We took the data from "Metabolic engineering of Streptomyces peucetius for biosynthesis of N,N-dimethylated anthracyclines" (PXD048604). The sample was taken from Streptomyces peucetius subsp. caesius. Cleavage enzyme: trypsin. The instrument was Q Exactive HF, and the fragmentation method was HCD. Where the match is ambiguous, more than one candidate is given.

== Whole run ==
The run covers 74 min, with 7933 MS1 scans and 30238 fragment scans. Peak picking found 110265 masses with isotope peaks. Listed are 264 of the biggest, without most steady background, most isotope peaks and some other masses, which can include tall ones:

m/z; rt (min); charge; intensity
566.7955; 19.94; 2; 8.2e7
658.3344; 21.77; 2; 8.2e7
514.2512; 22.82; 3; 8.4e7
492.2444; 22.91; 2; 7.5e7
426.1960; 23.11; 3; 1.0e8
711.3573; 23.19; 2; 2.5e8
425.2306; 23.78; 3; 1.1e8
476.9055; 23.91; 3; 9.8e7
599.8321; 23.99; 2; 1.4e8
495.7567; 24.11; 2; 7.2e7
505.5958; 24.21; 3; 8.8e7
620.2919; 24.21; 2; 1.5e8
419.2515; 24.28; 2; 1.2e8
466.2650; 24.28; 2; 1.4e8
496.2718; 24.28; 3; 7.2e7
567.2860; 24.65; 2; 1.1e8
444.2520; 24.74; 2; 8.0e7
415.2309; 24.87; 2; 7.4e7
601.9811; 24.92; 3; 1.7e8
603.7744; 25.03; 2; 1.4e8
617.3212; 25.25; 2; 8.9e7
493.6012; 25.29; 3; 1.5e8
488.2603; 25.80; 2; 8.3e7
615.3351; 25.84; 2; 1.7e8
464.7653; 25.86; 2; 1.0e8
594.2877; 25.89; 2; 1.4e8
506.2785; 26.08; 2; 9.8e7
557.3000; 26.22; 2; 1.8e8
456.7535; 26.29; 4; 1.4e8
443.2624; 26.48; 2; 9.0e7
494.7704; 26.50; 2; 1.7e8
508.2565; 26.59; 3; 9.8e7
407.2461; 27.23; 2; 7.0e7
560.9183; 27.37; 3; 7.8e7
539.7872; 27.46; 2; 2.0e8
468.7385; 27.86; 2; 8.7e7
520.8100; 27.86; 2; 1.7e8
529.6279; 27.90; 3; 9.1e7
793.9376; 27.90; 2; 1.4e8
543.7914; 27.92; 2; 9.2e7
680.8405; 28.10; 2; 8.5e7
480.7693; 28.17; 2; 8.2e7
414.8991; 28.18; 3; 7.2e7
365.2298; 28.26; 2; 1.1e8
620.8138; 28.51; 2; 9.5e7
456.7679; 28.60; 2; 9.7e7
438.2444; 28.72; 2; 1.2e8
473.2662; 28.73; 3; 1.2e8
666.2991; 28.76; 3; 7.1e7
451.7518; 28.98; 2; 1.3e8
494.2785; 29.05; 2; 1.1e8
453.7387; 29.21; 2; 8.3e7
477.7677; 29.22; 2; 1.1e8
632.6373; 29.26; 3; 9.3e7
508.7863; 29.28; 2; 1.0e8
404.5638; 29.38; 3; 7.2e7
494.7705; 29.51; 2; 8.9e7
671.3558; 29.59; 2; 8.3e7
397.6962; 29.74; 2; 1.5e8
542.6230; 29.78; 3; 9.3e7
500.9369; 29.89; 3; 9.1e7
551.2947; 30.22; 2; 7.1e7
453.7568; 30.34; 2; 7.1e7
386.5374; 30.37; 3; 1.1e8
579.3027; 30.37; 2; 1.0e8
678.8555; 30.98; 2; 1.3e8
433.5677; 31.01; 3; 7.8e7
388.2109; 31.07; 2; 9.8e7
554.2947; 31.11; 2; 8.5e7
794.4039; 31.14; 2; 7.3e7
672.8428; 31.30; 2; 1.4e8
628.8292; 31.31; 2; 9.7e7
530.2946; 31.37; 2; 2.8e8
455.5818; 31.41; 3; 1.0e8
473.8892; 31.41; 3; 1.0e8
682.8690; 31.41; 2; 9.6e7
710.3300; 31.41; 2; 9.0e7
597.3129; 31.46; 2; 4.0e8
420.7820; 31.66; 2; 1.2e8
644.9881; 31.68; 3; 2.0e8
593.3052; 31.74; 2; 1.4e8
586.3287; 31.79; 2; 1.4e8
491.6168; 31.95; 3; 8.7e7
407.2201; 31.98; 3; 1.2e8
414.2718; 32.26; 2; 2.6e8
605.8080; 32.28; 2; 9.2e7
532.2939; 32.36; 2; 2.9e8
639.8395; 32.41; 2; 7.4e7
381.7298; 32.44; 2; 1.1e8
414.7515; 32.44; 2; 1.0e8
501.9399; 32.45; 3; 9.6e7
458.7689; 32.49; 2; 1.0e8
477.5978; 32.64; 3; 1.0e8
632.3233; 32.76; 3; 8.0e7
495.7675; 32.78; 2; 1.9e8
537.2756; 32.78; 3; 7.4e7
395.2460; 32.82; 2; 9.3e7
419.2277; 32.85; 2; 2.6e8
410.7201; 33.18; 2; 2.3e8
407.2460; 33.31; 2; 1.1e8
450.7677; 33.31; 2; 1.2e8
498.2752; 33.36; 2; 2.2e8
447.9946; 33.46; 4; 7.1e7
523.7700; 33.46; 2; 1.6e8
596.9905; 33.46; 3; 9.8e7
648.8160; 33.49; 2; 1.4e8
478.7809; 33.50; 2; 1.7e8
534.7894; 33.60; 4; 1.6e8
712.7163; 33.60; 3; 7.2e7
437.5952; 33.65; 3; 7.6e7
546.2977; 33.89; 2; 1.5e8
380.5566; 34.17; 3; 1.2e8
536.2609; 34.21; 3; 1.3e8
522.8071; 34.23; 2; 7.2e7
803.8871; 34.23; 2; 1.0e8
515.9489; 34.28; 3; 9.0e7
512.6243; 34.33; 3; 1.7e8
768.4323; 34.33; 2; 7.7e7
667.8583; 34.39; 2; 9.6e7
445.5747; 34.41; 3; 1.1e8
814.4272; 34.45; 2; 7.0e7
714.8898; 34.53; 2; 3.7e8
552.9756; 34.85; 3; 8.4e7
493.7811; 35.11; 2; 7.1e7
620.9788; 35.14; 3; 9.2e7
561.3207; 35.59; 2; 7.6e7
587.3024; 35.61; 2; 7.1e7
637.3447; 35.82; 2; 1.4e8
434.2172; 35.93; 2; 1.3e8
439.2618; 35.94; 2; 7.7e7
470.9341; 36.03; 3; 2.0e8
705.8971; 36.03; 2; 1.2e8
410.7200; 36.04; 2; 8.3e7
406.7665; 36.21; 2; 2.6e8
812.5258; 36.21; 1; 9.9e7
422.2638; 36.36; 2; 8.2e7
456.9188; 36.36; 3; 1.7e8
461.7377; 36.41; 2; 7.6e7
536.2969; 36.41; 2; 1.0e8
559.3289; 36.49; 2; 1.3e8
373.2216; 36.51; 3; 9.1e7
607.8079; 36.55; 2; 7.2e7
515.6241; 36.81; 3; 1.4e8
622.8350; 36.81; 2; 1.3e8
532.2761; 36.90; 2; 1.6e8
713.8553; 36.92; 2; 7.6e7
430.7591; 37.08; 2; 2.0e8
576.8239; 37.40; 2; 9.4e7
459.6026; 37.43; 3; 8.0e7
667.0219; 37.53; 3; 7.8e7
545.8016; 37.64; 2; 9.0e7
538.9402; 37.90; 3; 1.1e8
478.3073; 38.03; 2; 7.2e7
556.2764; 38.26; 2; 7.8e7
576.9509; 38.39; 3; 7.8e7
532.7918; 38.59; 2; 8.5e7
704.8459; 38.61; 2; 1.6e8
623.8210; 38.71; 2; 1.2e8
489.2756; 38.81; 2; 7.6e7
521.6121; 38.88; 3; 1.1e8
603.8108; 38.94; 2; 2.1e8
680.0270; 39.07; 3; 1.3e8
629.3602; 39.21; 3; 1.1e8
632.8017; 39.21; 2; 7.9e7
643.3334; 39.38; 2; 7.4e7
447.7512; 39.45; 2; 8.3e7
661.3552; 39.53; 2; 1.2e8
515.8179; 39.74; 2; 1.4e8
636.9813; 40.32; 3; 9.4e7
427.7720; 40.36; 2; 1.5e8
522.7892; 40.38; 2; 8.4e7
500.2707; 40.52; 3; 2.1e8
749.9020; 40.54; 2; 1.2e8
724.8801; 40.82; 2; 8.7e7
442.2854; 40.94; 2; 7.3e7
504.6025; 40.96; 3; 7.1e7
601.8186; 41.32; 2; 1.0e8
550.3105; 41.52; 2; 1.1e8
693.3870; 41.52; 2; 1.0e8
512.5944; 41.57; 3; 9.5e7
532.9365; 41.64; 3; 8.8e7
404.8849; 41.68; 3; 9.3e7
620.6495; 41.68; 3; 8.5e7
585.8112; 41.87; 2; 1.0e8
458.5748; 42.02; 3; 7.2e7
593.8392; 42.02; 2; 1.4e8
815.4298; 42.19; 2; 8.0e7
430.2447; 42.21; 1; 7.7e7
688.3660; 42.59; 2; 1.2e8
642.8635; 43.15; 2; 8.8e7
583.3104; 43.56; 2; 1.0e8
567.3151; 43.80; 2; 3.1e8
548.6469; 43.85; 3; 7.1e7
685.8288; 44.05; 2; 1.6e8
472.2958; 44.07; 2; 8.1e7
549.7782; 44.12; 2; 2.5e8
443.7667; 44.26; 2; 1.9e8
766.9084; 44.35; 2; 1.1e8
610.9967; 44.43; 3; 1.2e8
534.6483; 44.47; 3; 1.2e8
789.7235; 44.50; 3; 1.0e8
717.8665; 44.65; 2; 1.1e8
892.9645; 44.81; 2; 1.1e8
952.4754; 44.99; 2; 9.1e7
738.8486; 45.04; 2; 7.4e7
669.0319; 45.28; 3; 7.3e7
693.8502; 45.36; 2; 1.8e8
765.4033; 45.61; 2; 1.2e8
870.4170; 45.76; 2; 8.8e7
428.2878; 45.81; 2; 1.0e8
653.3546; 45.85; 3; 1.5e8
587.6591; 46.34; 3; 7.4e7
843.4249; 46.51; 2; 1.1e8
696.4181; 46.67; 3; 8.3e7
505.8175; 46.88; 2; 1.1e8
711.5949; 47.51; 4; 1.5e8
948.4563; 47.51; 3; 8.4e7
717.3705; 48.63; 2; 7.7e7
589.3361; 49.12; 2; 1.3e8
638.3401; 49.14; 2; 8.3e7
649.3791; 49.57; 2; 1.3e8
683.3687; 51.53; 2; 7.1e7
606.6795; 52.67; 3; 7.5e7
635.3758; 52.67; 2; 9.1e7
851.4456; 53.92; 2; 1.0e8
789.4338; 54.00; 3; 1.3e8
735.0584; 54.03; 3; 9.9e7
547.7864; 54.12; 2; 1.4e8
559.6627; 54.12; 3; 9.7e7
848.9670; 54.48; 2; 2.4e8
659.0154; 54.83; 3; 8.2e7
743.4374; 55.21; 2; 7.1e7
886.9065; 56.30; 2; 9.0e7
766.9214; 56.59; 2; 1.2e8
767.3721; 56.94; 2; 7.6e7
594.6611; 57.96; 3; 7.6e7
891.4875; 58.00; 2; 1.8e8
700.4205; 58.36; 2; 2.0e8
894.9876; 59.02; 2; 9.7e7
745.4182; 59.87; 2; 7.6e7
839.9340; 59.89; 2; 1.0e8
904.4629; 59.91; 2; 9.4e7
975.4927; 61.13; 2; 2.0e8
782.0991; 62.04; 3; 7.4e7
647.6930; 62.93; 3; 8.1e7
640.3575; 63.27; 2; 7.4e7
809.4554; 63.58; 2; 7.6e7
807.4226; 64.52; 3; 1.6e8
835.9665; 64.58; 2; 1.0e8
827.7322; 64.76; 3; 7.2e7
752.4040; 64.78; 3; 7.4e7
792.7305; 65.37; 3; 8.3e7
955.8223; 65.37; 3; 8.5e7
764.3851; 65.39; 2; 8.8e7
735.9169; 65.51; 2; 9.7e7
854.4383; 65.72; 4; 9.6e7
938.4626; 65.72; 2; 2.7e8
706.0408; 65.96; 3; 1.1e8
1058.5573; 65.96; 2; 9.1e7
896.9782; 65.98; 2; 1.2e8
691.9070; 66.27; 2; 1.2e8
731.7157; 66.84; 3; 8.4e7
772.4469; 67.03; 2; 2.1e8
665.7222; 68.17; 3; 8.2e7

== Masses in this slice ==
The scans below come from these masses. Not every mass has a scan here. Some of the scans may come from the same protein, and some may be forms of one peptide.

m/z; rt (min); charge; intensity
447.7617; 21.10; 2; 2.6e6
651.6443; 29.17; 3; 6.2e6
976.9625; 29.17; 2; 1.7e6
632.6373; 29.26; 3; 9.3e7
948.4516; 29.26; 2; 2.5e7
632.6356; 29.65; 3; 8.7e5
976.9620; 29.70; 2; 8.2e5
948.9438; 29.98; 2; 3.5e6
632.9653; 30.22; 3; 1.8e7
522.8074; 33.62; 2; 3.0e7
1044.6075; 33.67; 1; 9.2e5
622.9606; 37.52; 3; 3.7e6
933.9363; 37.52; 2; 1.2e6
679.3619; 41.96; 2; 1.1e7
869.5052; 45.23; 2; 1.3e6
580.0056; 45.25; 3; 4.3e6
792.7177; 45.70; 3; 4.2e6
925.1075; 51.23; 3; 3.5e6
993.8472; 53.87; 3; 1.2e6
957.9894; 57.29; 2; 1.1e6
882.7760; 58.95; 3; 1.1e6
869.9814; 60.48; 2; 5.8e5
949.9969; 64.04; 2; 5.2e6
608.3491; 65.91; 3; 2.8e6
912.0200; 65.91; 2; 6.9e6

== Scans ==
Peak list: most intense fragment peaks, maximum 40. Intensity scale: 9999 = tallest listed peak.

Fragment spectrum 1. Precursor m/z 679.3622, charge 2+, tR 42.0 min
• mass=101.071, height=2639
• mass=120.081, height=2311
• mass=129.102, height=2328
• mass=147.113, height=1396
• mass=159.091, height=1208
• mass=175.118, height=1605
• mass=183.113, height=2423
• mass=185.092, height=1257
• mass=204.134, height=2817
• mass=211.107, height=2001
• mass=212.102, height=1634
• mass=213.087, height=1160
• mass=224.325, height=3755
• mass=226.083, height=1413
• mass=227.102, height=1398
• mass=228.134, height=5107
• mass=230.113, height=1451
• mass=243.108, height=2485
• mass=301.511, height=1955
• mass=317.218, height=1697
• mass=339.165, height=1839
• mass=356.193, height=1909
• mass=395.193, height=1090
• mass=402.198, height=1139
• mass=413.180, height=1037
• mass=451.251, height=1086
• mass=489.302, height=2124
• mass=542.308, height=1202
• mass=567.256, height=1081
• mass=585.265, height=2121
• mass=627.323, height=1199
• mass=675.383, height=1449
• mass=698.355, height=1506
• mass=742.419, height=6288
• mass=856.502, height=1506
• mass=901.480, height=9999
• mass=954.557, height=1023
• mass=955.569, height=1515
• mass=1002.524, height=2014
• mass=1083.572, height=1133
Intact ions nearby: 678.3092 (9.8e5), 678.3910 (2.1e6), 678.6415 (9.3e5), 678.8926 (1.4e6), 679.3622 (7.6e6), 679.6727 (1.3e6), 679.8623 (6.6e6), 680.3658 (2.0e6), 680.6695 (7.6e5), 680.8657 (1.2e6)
Peptide matches:
#1 LNQTPEWTALGK (prob. 99%)
What each peak is: 147.113 y_1 | 204.134 y_2 | 317.218 y_3 | 489.302 y_5 | 675.383 y_6 | 901.480 y_8 | 1002.524 y_9 | 228.134 b_2 | 356.193 b_3 | 129.102 y_1-H2O | 211.107 b_2-NH3 | 339.165 b_3-NH3 | 212.102 internal-QT-H2O | 227.102 internal-PE | 230.113 internal-QT | 243.108 internal-NQ | 413.180 internal-PEW | 585.265 internal-PEWTA | 698.355 internal-PEWTAL | 101.071 imm. Q | 159.091 imm. W

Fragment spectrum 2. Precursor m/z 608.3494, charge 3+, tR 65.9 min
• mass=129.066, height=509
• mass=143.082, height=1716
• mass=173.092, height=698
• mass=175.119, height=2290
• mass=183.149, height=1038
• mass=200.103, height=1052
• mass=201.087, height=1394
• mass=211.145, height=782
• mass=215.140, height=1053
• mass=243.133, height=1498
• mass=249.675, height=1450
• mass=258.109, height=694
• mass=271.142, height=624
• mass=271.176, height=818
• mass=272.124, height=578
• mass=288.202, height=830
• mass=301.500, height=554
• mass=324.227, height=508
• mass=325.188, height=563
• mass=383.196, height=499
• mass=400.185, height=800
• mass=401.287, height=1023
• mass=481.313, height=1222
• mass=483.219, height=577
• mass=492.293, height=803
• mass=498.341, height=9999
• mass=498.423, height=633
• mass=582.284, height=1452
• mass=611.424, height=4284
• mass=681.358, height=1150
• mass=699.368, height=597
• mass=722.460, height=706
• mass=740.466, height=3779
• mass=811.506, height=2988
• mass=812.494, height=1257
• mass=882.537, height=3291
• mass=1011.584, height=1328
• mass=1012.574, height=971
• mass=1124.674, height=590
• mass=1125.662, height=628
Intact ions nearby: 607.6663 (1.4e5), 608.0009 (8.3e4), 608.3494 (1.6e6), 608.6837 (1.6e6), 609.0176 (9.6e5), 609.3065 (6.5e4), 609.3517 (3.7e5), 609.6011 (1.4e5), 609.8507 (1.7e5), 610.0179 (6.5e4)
Peptide matches:
#1 AAGAEVTVLEAAELPLLR (prob. 99%)
What each peak is: 175.119 y_1 | 288.202 y_2 | 401.287 y_3 | 498.341 y_4 | 249.675 y_4++ | 611.424 y_5 | 740.466 y_6 | 811.506 y_7 | 882.537 y_8 | 1011.584 y_9 | 1124.674 y_10 | 143.082 b_2 | 200.103 b_3 | 271.142 b_4 | 400.185 b_5 | 699.368 b_8 | 271.176 y_2-NH3 | 481.313 y_4-NH3 | 722.460 y_6-H2O | 582.284 b_7-H2O | 681.358 b_8-H2O | 129.066 internal-AG | 173.092 internal-AE-CO | 183.149 internal-LP-CO | 201.087 internal-AE | 211.145 internal-LP | 215.140 internal-LE-CO | 243.133 internal-LE | 258.109 internal-GAE | 272.124 internal-EAA | 324.227 internal-LPL

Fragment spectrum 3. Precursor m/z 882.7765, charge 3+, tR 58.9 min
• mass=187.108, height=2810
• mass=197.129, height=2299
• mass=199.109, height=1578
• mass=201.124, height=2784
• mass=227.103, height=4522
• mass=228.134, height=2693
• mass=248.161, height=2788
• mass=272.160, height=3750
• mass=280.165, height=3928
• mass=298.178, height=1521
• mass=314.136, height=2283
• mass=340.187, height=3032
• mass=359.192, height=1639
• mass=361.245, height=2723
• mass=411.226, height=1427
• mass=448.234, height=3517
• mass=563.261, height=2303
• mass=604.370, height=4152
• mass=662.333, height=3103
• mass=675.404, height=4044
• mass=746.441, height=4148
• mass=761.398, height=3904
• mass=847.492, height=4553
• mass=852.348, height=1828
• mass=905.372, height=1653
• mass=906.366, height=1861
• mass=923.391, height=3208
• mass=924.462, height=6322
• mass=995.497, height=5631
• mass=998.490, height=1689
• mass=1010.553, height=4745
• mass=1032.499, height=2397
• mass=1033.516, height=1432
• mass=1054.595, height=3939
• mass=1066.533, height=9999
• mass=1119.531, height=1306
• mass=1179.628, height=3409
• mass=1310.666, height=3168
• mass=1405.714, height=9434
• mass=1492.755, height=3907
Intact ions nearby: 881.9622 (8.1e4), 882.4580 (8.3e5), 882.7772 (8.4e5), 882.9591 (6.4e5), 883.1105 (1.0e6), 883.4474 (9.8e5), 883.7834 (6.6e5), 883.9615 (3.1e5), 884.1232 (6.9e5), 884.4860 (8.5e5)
Peptide matches:
#1 TGSDNMFVAP(ox)VTVGDGAYTAAGSVITK as its M+1 isotope (prob. 50%)
#2 TGSDNM(ox)FVAPVTVGDGAYTAAGSVITK as its M+1 isotope (prob. 35%)
The peaks do not settle the modification site.
What each peak is under the best match: 248.161 y_2 | 361.245 y_3 | 604.370 y_6 | 675.404 y_7 | 746.441 y_8 | 847.492 y_9 | 1010.553 y_10 | 1310.666 y_14 | 852.348 b_8 | 923.391 b_9 | 1492.755 y_16-H2O | 905.372 b_9-H2O | 906.366 b_9-NH3

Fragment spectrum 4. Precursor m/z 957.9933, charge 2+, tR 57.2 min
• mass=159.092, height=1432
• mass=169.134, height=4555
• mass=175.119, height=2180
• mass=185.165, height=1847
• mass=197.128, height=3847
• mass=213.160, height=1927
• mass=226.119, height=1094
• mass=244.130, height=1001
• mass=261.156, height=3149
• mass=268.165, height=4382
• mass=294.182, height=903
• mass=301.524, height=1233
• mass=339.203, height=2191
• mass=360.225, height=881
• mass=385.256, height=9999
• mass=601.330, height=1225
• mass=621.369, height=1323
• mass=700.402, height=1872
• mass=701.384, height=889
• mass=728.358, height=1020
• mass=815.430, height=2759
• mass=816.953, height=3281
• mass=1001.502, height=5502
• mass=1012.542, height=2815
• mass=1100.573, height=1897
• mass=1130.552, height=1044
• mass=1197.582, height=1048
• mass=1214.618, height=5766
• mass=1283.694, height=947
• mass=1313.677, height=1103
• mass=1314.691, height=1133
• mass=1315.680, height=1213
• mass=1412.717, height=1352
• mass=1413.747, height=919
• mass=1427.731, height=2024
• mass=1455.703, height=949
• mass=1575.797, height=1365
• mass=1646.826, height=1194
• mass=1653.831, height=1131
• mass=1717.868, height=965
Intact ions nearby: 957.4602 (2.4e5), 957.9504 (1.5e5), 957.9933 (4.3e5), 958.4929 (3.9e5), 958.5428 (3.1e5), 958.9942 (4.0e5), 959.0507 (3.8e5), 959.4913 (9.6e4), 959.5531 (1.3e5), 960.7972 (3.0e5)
Peptide matches:
#1 VLAGM(ox)NVNVWDVTDPIR (prob. 99%)
What each peak is: 175.119 y_1 | 385.256 y_3 | 601.330 y_5 | 700.402 y_6 | 815.430 y_7 | 1001.502 y_8 | 1214.618 y_10 | 1313.677 y_11 | 1427.731 y_12 | 213.160 b_2 | 1197.582 b_11-H2O | 185.165 a_2 | 159.092 imm. W | 1314.691 y_11 iso1

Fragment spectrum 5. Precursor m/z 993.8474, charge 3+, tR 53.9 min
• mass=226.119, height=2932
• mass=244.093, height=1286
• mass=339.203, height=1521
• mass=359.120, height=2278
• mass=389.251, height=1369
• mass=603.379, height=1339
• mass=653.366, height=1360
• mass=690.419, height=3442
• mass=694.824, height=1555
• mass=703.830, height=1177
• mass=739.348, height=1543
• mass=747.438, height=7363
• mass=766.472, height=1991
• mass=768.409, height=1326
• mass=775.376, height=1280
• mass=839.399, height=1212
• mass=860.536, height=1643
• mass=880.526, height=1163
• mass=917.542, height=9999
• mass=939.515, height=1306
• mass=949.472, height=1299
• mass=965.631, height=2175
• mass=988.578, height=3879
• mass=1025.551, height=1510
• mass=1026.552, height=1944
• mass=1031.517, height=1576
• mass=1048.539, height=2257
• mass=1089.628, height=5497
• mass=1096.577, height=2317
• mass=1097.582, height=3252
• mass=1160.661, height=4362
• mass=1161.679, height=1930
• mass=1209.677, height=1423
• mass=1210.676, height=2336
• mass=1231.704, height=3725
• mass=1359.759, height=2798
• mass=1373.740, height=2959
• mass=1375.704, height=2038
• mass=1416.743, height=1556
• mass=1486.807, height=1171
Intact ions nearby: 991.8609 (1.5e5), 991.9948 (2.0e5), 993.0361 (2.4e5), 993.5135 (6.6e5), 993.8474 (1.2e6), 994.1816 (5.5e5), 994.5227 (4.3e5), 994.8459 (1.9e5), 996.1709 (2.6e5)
Peptide matches:
#1 QVAVDHVEAVDQDAAAGAAATAGLGSTLTLR as its M+1 isotope (prob. 99%)
What each peak is: 389.251 y_3 | 603.379 y_5 | 690.419 y_6 | 747.438 y_7 | 917.542 y_9 | 988.578 y_10 | 1089.628 y_11 | 1160.661 y_12 | 1231.704 y_13 | 1359.759 y_15 | 949.472 b_9 | 1048.539 b_10 | 703.830 b_13++ | 739.348 b_14++ | 1416.743 y_30-H2O++ | 1031.517 b_10-NH3 | 694.824 b_13-H2O++ | 244.093 internal-DQ | 359.120 internal-DQD

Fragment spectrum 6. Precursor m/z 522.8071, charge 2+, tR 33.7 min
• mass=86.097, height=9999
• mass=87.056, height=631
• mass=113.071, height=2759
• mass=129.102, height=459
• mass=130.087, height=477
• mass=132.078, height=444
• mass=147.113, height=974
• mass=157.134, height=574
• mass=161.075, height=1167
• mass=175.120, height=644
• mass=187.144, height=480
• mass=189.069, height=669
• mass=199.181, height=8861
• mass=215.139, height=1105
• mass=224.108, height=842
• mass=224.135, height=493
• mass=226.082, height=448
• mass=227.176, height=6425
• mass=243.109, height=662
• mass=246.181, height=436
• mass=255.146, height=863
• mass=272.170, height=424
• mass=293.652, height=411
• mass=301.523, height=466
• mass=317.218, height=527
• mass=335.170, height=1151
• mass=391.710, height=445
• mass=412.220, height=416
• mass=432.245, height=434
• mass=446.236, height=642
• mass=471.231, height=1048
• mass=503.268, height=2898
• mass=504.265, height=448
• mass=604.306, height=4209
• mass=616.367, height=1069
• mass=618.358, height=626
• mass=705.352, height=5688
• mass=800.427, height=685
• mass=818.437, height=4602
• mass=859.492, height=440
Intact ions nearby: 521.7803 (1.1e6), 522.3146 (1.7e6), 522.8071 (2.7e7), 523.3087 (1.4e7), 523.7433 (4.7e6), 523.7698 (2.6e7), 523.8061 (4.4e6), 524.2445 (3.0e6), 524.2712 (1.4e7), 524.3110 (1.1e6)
Peptide matches:
#1 LLLTTGSSPR (prob. 99%)
What each peak is: 175.120 y_1 | 272.170 y_2 | 446.236 y_4 | 604.306 y_6 | 705.352 y_7 | 818.437 y_8 | 227.176 b_2 | 255.146 y_2-NH3 | 293.652 y_6-H2O++ | 800.427 y_8-H2O | 199.181 a_2 | 187.144 internal-LT-CO | 215.139 internal-LT | 86.097 imm. L/I

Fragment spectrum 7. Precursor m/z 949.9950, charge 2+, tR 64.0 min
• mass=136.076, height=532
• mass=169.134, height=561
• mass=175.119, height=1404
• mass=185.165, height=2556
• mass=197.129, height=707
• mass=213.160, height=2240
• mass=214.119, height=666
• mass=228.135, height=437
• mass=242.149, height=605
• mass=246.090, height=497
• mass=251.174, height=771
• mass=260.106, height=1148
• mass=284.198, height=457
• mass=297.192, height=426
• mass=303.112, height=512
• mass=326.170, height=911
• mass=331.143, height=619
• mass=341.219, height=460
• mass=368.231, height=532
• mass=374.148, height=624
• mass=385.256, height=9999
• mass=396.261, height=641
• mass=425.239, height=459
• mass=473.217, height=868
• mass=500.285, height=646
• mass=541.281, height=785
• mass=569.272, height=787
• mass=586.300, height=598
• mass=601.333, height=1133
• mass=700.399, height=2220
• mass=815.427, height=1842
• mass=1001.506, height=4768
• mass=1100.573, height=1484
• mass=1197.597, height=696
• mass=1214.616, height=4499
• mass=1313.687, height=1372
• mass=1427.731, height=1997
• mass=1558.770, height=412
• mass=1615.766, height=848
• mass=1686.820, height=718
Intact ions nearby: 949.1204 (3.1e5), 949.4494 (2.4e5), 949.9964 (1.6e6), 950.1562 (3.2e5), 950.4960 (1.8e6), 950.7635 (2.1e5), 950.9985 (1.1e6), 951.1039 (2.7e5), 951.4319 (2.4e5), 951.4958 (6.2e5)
Relative to scan 4, the neutral mass is about 16.00 Da lighter. Recurring here: scan 4's y_3, y_5, y_6, y_7, y_8, y_10, y_11 and y_12.
Peptide matches:
#1 VLAGMNVNVWDVTDPIR (prob. 99%)
What each peak is: 175.119 y_1 | 385.256 y_3 | 500.285 y_4 | 601.333 y_5 | 700.399 y_6 | 815.427 y_7 | 1001.506 y_8 | 1100.573 y_9 | 1214.616 y_10 | 1313.687 y_11 | 1427.731 y_12 | 1558.770 y_13 | 1686.820 y_15 | 213.160 b_2 | 284.198 b_3 | 341.219 b_4 | 586.300 b_6 | 368.231 y_3-NH3 | 1197.597 y_10-NH3 | 569.272 b_6-NH3 | 185.165 a_2 | 214.119 internal-NV | 242.149 internal-LAG | 246.090 internal-MN | 260.106 internal-AGM | 303.112 internal-GMN | 326.170 internal-DPI | 374.148 internal-AGMN

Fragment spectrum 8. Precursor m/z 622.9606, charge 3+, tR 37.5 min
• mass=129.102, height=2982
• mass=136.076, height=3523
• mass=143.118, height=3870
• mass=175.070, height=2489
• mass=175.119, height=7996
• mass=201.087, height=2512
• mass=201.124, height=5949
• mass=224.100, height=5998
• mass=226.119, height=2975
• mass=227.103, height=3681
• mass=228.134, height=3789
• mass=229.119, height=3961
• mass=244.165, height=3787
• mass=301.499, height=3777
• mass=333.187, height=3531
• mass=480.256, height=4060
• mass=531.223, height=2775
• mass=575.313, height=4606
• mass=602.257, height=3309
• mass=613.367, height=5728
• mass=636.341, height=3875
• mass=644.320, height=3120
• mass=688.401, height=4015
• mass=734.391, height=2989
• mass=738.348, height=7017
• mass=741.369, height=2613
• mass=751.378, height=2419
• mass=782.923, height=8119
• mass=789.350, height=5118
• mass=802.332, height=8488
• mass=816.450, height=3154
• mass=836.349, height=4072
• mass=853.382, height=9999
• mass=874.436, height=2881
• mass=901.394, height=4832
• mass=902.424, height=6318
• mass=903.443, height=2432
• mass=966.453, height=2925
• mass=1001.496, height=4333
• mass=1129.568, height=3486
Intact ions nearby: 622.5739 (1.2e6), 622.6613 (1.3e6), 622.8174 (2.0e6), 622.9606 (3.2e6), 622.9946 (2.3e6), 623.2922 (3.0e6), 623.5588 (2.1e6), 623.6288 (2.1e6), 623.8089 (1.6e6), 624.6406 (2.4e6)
Peptide matches:
#1 ETHYAEAVIDNGSFGTR (prob. 99%)
What each peak is: 175.119 y_1 | 333.187 y_3 | 480.256 y_4 | 738.348 y_7 | 853.382 y_8 | 966.453 y_9 | 531.223 b_4 | 602.257 b_5 | 802.332 b_7 | 901.394 b_8 | 836.349 y_8-NH3 | 741.369 y_14-H2O++ | 136.076 imm. Y

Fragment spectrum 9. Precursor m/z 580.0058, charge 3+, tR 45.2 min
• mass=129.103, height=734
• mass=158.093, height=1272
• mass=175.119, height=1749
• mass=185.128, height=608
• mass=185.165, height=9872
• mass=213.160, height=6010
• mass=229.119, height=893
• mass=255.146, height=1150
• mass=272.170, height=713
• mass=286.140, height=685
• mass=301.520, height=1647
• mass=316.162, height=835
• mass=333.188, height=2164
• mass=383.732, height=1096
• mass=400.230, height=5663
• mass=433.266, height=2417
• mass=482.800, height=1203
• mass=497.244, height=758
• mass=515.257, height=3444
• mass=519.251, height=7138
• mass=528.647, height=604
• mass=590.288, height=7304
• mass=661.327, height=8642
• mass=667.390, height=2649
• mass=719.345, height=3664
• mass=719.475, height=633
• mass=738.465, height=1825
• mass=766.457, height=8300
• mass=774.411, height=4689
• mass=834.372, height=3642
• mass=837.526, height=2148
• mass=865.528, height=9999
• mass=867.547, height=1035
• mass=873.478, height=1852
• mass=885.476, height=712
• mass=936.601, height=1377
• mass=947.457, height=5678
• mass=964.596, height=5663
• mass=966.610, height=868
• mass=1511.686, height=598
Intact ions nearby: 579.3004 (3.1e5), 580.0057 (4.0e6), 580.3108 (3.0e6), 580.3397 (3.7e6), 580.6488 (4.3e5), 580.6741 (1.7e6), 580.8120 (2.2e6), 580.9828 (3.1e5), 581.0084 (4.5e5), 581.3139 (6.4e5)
Peptide matches:
#1 SAIRPAAVVVLAAGEGTR (prob. 99%)
What each peak is: 175.119 y_1 | 333.188 y_3 | 519.251 y_5 | 590.288 y_6 | 661.327 y_7 | 774.411 y_8 | 873.478 y_9 | 667.390 b_7 | 766.457 b_8 | 383.732 b_8++ | 865.528 b_9 | 433.266 b_9++ | 964.596 b_10 | 482.800 b_10++ | 158.093 y_1-NH3 | 316.162 y_3-NH3 | 738.465 a_8 | 837.526 a_9 | 936.601 a_10 | 185.128 internal-AI | 185.165 internal-VL-CO | 213.160 internal-VL

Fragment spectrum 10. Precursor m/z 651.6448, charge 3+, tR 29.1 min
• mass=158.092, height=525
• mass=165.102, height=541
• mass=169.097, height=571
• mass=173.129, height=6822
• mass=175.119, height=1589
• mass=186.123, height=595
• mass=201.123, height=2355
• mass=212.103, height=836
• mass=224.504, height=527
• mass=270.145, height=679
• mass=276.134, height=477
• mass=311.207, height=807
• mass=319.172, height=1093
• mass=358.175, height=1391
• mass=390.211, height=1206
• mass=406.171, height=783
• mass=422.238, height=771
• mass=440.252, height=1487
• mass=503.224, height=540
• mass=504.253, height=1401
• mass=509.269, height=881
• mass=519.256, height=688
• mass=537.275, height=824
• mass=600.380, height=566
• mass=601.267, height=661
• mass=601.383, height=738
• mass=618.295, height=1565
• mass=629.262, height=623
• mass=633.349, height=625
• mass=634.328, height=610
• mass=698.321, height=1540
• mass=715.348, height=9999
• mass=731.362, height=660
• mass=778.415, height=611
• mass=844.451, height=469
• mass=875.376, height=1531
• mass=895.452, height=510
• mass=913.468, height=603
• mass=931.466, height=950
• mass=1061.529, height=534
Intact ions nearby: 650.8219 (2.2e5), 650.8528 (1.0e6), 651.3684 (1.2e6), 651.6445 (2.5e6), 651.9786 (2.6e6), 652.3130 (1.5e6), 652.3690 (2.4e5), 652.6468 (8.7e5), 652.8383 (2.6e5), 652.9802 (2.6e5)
Peptide matches:
#1 TVLTK(cam)DESFC(cam)PNNASGR (prob. 50%)
#2 TVLTKDE(cam)SFC(cam)PNNASGR (prob. 10%)
#3 TVLTKD(cam)ESFC(cam)PNNASGR (prob. 10%)
The peaks do not settle the modification site.
What each peak is under the best match: 175.119 y_1 | 319.172 y_3 | 390.211 y_4 | 504.253 y_5 | 618.295 y_6 | 715.348 y_7 | 358.175 y_7++ | 875.376 y_8 | 201.123 b_2 | 600.380 b_5 | 844.451 b_7 | 931.466 b_8 | 158.092 y_1-NH3 | 601.267 y_6-NH3 | 698.321 y_7-NH3 | 913.468 b_8-H2O | 1061.529 b_9-NH3 | 173.129 a_2 | 212.103 internal-PN

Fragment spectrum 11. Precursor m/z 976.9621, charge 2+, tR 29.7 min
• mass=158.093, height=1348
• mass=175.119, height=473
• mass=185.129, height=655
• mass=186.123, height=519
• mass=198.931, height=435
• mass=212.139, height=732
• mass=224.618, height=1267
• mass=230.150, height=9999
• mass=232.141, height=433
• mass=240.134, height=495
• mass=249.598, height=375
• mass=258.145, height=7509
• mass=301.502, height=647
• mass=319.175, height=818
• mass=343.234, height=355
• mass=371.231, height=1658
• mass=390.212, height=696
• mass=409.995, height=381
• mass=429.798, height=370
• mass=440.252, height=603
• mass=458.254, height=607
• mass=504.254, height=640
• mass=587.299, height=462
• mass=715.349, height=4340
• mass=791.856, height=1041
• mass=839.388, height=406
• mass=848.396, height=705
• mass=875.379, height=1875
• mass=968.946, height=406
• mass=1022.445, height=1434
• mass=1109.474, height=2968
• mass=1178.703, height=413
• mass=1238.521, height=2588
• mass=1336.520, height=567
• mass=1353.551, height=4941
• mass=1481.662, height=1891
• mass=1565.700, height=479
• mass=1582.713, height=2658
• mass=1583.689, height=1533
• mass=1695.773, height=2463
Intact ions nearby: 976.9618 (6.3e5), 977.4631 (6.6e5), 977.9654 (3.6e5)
Peptide matches:
#1 (cam)-TVLTKDESFC(cam)PNNASGR (prob. 75%)
What each peak is: 175.119 y_1 | 232.141 y_2 | 319.175 y_3 | 390.212 y_4 | 504.254 y_5 | 715.349 y_7 | 875.379 y_8 | 1022.445 y_9 | 1109.474 y_10 | 1238.521 y_11 | 1353.551 y_12 | 1481.662 y_13 | 1582.713 y_14 | 791.856 y_14++ | 1695.773 y_15 | 848.396 y_15++ | 258.145 b_2 | 371.231 b_3 | 158.093 y_1-NH3 | 1336.520 y_12-NH3 | 839.388 y_15-H2O++ | 240.134 b_2-H2O | 230.150 a_2 | 343.234 a_3

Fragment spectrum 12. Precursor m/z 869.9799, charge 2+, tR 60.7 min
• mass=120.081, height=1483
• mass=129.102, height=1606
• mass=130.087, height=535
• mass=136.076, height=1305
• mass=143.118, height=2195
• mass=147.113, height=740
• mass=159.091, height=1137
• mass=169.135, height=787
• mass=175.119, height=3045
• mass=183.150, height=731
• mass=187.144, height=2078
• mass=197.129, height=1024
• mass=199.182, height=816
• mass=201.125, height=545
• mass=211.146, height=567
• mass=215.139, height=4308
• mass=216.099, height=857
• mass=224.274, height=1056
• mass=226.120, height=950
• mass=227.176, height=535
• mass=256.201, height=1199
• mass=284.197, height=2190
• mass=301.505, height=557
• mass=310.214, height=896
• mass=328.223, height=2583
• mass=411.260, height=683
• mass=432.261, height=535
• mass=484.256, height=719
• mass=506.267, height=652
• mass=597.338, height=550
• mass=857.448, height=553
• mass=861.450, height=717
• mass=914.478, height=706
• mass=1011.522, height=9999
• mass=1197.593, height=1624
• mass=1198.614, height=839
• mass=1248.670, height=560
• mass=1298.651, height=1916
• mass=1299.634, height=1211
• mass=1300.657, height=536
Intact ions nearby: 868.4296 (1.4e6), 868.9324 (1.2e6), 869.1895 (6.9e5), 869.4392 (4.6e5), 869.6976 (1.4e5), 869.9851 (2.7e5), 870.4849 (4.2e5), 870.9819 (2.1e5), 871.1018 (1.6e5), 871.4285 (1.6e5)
Peptide matches:
#1 TLLITWPGSGPENVVR (prob. 99%)
What each peak is: 175.119 y_1 | 857.448 y_8 | 914.478 y_9 | 1011.522 y_10 | 506.267 y_10++ | 1197.593 y_11 | 1298.651 y_12 | 215.139 b_2 | 328.223 b_3 | 197.129 b_2-H2O | 310.214 b_3-H2O | 187.144 a_2 | 199.182 internal-LL-CO | 227.176 internal-LL | 159.091 imm. W

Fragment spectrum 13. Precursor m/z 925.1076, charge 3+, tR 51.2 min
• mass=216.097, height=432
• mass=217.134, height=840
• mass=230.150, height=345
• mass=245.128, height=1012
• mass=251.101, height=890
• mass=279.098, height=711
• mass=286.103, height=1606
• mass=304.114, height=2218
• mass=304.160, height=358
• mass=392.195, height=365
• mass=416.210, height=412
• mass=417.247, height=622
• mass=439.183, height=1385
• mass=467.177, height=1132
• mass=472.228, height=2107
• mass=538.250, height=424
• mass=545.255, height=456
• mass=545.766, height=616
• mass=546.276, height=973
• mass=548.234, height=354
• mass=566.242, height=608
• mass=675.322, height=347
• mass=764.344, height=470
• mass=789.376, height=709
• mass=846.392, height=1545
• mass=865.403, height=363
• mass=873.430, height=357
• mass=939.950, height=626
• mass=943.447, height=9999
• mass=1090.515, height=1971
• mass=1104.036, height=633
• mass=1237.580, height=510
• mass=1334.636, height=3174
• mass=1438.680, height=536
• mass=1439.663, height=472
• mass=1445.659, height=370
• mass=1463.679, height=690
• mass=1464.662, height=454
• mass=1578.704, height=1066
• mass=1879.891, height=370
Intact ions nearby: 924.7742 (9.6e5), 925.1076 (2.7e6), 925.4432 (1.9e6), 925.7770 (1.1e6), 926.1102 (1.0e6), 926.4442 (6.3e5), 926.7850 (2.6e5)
Peptide matches: unknown

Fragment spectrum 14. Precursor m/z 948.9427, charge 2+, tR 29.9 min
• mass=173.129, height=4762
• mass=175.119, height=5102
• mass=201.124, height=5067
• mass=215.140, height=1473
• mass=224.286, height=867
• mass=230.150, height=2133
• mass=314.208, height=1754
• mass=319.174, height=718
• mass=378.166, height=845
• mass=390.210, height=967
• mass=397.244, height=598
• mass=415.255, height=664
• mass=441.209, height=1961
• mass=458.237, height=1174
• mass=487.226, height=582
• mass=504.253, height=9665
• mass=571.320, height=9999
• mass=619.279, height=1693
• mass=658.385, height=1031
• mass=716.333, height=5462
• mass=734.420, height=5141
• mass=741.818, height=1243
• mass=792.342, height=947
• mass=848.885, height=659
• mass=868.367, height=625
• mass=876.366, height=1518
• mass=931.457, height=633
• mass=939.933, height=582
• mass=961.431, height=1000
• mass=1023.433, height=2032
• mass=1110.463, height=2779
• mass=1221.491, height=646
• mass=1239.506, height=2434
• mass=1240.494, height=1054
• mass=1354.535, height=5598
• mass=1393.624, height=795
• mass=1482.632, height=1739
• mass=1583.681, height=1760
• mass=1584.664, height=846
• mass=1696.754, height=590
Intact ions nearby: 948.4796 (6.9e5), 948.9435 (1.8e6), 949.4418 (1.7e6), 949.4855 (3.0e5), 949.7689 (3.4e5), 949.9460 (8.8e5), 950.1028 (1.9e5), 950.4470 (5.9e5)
Peptide matches:
#1 TVLTKDESFC(cam)PN(deam)NASGR (prob. 99%)
What each peak is: 175.119 y_1 | 319.174 y_3 | 390.210 y_4 | 504.253 y_5 | 619.279 y_6 | 716.333 y_7 | 876.366 y_8 | 1023.433 y_9 | 1110.463 y_10 | 1239.506 y_11 | 1354.535 y_12 | 1482.632 y_13 | 741.818 y_13++ | 1583.681 y_14 | 792.342 y_14++ | 1696.754 y_15 | 848.885 y_15++ | 201.124 b_2 | 314.208 b_3 | 415.255 b_4 | 1393.624 b_12 | 487.226 y_5-NH3 | 1221.491 y_11-H2O | 397.244 b_4-H2O | 173.129 a_2 | 939.933 parent-H2O++ | 215.140 internal-LT | 230.150 internal-TK

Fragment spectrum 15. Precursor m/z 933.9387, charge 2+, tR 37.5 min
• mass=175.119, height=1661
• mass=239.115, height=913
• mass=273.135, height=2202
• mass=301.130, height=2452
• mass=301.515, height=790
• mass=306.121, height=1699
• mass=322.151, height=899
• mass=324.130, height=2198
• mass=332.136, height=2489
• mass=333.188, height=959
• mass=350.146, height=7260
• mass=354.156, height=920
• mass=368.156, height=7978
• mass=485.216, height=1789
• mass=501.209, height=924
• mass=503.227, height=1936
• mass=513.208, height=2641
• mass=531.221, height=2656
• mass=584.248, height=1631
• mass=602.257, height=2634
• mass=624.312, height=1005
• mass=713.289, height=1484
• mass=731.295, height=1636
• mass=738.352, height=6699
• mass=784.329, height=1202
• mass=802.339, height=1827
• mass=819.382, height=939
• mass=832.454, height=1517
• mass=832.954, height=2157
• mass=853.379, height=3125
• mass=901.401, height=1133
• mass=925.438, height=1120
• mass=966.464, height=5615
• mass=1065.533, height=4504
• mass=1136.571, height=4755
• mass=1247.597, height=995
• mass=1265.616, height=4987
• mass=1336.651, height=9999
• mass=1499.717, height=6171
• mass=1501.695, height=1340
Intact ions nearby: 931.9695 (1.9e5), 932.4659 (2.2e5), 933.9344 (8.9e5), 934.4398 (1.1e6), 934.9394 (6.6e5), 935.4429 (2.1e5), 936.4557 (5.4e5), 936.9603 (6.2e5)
Same neutral mass as scan 8, at another charge and at about the same time. Shared peaks include that scan's b_5, b_7, b_8, y_1, y_3, y_7, y_8 and y_9.
Peptide matches:
#1 ETHYAEAVIDNGSFGTR (prob. 99%)
What each peak is: 175.119 y_1 | 333.188 y_3 | 624.312 y_6 | 738.352 y_7 | 853.379 y_8 | 966.464 y_9 | 1065.533 y_10 | 1136.571 y_11 | 1265.616 y_12 | 1336.651 y_13 | 1499.717 y_14 | 368.156 b_3 | 531.221 b_4 | 602.257 b_5 | 731.295 b_6 | 802.339 b_7 | 901.401 b_8 | 1247.597 y_12-H2O | 350.146 b_3-H2O | 513.208 b_4-H2O | 584.248 b_5-H2O | 713.289 b_6-H2O | 784.329 b_7-H2O | 503.227 a_4 | 239.115 internal-TH | 273.135 internal-HY-CO | 301.130 internal-HY | 501.209 internal-HYAE

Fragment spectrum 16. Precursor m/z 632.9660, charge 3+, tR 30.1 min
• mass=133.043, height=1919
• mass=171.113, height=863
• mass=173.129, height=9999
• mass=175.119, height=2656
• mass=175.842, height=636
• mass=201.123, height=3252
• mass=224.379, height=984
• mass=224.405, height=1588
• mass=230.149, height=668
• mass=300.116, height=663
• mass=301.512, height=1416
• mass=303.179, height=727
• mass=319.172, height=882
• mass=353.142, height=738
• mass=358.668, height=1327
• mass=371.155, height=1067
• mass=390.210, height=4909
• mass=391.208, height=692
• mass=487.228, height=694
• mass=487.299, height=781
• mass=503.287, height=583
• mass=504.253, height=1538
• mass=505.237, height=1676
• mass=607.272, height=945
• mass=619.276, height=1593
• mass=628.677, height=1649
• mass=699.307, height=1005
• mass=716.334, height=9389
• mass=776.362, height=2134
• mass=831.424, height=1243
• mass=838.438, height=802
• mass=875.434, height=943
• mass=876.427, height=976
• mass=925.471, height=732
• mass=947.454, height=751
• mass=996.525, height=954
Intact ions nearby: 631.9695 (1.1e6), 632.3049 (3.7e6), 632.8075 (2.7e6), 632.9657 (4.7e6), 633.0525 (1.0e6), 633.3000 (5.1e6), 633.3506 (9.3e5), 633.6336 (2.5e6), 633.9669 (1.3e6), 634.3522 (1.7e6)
Same neutral mass as scan 14, at another charge and at about the same time. A modification may sit on another residue here, which would move the fragments between the two sites. Shared peaks include scan 14's b_2, y_1, y_3, y_4, y_6 and y_7.
Peptide matches:
#1 TVLTKDESFC(cam)PNN(deam)ASGR (prob. 70%)
#2 TVLTKDESFC(cam)PN(deam)NASGR (prob. 20%)
The peaks do not settle the modification site.
What each peak is under the best match: 175.119 y_1 | 319.172 y_3 | 390.210 y_4 | 505.237 y_5 | 619.276 y_6 | 716.334 y_7 | 358.668 y_7++ | 201.123 b_2 | 487.228 y_5-H2O | 699.307 y_7-NH3 | 173.129 a_2 | 230.149 internal-TK | 133.043 imm. C(cam)

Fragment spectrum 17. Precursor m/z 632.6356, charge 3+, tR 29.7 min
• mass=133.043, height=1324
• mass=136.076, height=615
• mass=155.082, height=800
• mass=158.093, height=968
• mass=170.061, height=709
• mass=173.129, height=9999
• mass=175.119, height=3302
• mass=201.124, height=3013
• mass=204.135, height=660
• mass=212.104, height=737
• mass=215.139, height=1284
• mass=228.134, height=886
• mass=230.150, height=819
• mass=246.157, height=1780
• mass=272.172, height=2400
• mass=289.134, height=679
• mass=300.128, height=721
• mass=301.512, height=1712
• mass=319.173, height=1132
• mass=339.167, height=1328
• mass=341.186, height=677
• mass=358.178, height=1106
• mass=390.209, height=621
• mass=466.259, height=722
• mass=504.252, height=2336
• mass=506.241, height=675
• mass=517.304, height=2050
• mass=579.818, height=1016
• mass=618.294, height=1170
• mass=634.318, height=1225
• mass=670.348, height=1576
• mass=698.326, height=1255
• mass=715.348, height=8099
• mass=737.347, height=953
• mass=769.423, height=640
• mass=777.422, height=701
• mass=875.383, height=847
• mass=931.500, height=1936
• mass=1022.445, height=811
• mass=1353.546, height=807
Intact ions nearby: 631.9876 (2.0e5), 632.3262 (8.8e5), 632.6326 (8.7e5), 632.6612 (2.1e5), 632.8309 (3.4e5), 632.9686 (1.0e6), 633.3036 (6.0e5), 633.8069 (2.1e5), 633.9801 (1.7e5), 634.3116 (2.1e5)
Relative to scan 14, this peptide measures about 0.99 Da lighter. The peaks in common include that scan's b_2, y_1, y_3, y_4 and y_5. Moved by the same mass: that scan's y_6 to 618.294, y_7 to 715.348, y_8 to 875.383, y_9 to 1022.445, y_12 to 1353.546.
Peptide matches:
#1 TVLTKDESFC(cam)PNNASGR (prob. 99%)
What each peak is: 175.119 y_1 | 319.173 y_3 | 390.209 y_4 | 504.252 y_5 | 618.294 y_6 | 715.348 y_7 | 358.178 y_7++ | 875.383 y_8 | 1022.445 y_9 | 1353.546 y_12 | 201.124 b_2 | 158.093 y_1-NH3 | 698.326 y_7-NH3 | 173.129 a_2 | 212.104 internal-PN | 215.139 internal-LT | 230.150 internal-TK | 300.128 internal-NNA | 133.043 imm. C(cam)

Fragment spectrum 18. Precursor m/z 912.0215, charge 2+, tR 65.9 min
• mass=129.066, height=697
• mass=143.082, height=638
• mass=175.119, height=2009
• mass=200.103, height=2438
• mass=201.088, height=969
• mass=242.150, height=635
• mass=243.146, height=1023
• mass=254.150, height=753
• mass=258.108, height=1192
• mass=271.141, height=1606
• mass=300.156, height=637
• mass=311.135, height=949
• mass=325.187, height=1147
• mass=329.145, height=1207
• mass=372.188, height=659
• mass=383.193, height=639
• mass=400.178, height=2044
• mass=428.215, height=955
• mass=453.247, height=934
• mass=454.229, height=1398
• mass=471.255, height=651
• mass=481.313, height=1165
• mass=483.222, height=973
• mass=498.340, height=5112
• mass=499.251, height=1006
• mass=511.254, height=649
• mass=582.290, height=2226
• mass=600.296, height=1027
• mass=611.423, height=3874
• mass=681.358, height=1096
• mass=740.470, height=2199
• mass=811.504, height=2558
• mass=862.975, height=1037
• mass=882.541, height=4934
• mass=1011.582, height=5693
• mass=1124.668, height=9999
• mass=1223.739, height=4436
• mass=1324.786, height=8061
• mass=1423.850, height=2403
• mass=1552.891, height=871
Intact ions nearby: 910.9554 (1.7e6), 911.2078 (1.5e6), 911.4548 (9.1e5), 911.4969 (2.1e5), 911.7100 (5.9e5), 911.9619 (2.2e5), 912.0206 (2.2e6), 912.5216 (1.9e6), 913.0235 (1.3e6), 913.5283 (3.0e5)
The same neutral mass as scan 2, in a different charge state and at about the same time. The peaks in common include scan 2's y_1, y_4, y_5, y_6, y_7, y_8, y_9 and y_10.
Peptide matches:
#1 AAGAEVTVLEAAELPLLR (prob. 99%)
What each peak is: 175.119 y_1 | 498.340 y_4 | 611.423 y_5 | 740.470 y_6 | 811.504 y_7 | 882.541 y_8 | 1011.582 y_9 | 1124.668 y_10 | 1223.739 y_11 | 1324.786 y_12 | 1423.850 y_13 | 1552.891 y_14 | 143.082 b_2 | 200.103 b_3 | 271.141 b_4 | 400.178 b_5 | 499.251 b_6 | 600.296 b_7 | 481.313 y_4-NH3 | 582.290 b_7-H2O | 681.358 b_8-H2O | 243.146 a_4 | 372.188 a_5 | 471.255 a_6 | 129.066 internal-AG | 201.088 internal-AE | 258.108 internal-GAE | 300.156 internal-AEV | 329.145 internal-AGAE

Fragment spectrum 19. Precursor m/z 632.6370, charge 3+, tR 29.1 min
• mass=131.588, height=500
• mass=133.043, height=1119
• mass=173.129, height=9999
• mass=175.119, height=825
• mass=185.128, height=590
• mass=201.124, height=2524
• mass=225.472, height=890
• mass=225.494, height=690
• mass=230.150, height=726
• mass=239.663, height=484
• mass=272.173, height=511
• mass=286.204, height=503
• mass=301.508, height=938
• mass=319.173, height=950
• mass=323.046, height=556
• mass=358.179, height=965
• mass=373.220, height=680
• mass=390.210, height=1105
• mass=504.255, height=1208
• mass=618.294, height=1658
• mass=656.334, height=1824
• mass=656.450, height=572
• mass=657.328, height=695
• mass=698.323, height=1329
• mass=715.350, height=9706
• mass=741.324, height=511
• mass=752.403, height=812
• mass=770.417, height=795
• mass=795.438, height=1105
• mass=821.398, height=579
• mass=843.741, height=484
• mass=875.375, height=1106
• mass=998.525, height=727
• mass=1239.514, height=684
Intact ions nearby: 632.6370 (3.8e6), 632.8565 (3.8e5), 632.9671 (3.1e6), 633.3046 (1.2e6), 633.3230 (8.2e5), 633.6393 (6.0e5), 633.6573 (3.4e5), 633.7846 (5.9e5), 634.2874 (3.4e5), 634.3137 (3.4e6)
The same precursor as scan 17. Shared peaks include scan 17's y_1, y_3, y_4, y_5, y_6, y_7, y_7++ and y_8.
Peptide matches:
#1 TVLTKDESFC(cam)PNNASGR (prob. 99%)
What each peak is: 175.119 y_1 | 319.173 y_3 | 390.210 y_4 | 504.255 y_5 | 618.294 y_6 | 715.350 y_7 | 358.179 y_7++ | 875.375 y_8 | 741.324 y_13++ | 201.124 b_2 | 698.323 y_7-NH3 | 173.129 a_2 | 230.150 internal-TK | 133.043 imm. C(cam)

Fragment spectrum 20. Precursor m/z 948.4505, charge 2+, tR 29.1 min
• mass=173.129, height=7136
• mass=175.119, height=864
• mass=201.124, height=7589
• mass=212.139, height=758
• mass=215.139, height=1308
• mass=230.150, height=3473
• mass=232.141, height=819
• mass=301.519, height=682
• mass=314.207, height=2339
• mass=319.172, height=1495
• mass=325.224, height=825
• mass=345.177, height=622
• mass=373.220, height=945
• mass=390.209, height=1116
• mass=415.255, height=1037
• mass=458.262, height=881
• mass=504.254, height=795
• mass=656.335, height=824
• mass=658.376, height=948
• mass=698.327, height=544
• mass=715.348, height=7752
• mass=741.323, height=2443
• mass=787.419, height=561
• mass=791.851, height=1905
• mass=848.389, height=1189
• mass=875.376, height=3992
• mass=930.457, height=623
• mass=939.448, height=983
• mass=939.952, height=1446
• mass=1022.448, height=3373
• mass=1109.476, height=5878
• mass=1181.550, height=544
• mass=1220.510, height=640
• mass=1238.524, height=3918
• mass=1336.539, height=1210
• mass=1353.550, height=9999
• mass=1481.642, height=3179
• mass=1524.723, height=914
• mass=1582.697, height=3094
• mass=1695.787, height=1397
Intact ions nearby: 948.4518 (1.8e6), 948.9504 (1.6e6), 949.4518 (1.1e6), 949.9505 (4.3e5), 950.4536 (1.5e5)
The same neutral mass as scan 17, at another charge. Recurring here: scan 17's y_1, y_3, y_4, y_5, y_7, y_8, y_9 and y_12.
Peptide matches:
#1 TVLTKDESFC(cam)PNNASGR (prob. 99%)
What each peak is: 175.119 y_1 | 232.141 y_2 | 319.172 y_3 | 390.209 y_4 | 504.254 y_5 | 715.348 y_7 | 875.376 y_8 | 1022.448 y_9 | 1109.476 y_10 | 1238.524 y_11 | 1353.550 y_12 | 1481.642 y_13 | 741.323 y_13++ | 1582.697 y_14 | 791.851 y_14++ | 1695.787 y_15 | 848.389 y_15++ | 201.124 b_2 | 314.207 b_3 | 415.255 b_4 | 658.376 b_6 | 787.419 b_7 | 1181.550 b_10 | 698.327 y_7-NH3 | 1220.510 y_11-H2O | 173.129 a_2 | 939.448 parent-H2O++ | 212.139 internal-TK-H2O | 215.139 internal-LT | 230.150 internal-TK | 345.177 internal-TKD | 458.262 internal-LTKD | 939.952 parent-H2O++ iso1

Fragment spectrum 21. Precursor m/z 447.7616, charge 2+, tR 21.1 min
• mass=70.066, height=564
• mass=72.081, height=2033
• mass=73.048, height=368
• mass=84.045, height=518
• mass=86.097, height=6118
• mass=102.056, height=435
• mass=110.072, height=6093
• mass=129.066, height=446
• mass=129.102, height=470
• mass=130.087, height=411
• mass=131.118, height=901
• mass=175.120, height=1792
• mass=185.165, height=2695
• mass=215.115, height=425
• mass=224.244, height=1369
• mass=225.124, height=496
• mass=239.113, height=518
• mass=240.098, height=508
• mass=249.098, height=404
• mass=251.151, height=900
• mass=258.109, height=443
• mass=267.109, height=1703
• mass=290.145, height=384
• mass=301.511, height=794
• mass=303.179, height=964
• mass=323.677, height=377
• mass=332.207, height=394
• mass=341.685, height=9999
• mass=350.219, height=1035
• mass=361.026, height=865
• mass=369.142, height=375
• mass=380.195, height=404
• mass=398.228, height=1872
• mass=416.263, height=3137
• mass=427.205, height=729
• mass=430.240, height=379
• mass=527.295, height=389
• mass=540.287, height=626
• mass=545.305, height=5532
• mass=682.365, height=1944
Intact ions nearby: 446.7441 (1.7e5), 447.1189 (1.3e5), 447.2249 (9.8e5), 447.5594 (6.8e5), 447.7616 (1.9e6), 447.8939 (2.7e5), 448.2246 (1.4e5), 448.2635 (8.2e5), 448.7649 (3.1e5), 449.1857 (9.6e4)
Peptide matches:
#1 VLHEIAGR (prob. 99%)
What each peak is: 175.120 y_1 | 303.179 y_3 | 416.263 y_4 | 545.305 y_5 | 682.365 y_6 | 341.685 y_6++ | 398.228 y_7++ | 350.219 b_3 | 215.115 y_2-NH3 | 527.295 y_5-H2O | 332.207 b_3-H2O | 185.165 a_2 | 129.066 internal-AG | 239.113 internal-HE-CO | 249.098 internal-HE-H2O | 251.151 internal-LH | 267.109 internal-HE | 380.195 internal-LHE | 72.081 imm. V | 84.045 imm. E-H2O | 86.097 imm. L/I | 102.056 imm. E | 110.072 imm. H

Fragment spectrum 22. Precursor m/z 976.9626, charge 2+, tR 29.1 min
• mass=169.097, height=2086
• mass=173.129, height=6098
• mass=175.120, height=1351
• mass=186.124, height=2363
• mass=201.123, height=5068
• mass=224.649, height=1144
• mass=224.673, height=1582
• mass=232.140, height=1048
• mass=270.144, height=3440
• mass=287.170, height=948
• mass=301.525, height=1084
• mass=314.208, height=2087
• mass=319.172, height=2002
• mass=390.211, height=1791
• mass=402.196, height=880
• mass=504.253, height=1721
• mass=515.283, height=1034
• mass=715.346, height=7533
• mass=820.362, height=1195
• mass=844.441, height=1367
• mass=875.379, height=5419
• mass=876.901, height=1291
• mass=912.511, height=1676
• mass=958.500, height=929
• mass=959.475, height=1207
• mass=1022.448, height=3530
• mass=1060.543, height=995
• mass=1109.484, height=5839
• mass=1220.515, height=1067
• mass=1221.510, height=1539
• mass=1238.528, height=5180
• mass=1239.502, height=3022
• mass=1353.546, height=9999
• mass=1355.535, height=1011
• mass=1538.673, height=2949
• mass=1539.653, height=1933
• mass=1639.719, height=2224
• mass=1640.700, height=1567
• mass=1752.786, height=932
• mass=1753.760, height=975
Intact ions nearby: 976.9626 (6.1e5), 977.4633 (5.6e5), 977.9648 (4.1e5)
Relative to scan 19, this peptide measures about 57.02 Da heavier. The peaks in common include scan 19's b_2, y_1, y_3, y_4, y_5, y_7 and y_8.
Peptide matches:
#1 TVLTK(cam)DESFC(cam)PNNASGR (prob. 90%)
What each peak is: 175.120 y_1 | 232.140 y_2 | 319.172 y_3 | 390.211 y_4 | 504.253 y_5 | 715.346 y_7 | 875.379 y_8 | 1022.448 y_9 | 1109.484 y_10 | 1238.528 y_11 | 1353.546 y_12 | 1538.673 y_13 | 1639.719 y_14 | 820.362 y_14++ | 1752.786 y_15 | 876.901 y_15++ | 201.123 b_2 | 314.208 b_3 | 844.441 b_7 | 1220.515 y_11-H2O | 1221.510 y_11-NH3 | 1060.543 b_9-H2O | 173.129 a_2 | 287.170 internal-TK(cam) | 402.196 internal-TK(cam)D | 515.283 internal-LTK(cam)D

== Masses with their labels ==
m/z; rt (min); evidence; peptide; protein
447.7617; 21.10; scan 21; VLHEIAGR; glmU
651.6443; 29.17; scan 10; TVLTK(cam)DESFC(cam)PNNASGR (uncertain); -
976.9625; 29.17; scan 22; TVLTK(cam)DESFC(cam)PNNASGR; -
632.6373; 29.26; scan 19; TVLTKDESFC(cam)PNNASGR; -
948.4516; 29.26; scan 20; TVLTKDESFC(cam)PNNASGR; -
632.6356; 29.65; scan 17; TVLTKDESFC(cam)PNNASGR; -
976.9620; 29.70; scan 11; (cam)-TVLTKDESFC(cam)PNNASGR (uncertain); -
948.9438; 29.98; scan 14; TVLTKDESFC(cam)PN(deam)NASGR; -
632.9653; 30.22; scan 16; TVLTKDESFC(cam)PNN(deam)ASGR (site uncertain); -
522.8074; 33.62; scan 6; LLLTTGSSPR; FAD-dependent oxidoreductase (A0ABY6IJ51)
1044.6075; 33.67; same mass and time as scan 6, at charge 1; LLLTTGSSPR; FAD-dependent oxidoreductase (A0ABY6IJ51)
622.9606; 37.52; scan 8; ETHYAEAVIDNGSFGTR; -
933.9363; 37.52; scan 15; ETHYAEAVIDNGSFGTR; -
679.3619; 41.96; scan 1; LNQTPEWTALGK; -
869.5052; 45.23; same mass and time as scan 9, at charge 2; SAIRPAAVVVLAAGEGTR; glmU
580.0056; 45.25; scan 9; SAIRPAAVVVLAAGEGTR; glmU
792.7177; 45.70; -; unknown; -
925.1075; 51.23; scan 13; unknown; -
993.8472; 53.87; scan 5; QVAVDHVEAVDQDAAAGAAATAGLGSTLTLR as its M+1 isotope; -
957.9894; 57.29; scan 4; VLAGM(ox)NVNVWDVTDPIR; FAD-dependent oxidoreductase (A0ABY6IJ51)
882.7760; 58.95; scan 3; TGSDNMFVAP(ox)VTVGDGAYTAAGSVITK as its M+1 isotope (site uncertain); glmU
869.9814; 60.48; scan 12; TLLITWPGSGPENVVR; -
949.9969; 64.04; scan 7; VLAGMNVNVWDVTDPIR; FAD-dependent oxidoreductase (A0ABY6IJ51)
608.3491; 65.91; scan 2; AAGAEVTVLEAAELPLLR; FAD-dependent oxidoreductase (A0ABY6IJ51)
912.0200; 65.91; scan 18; AAGAEVTVLEAAELPLLR; FAD-dependent oxidoreductase (A0ABY6IJ51)

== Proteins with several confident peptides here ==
- Scans 2, 4, 6, 7 and 18: 3 peptides of FAD-dependent oxidoreductase (OGH68_33295, A0ABY6IJ51). These scans cover residues 106-115, 167-184 and 368-384 of its 409 residues.
- Scans 3, 9 and 21: 3 peptides of Bifunctional protein GlmU (glmU, A0ABY6I6D9). These scans cover residues 2-19, 27-34 and 411-437 of its 482 residues.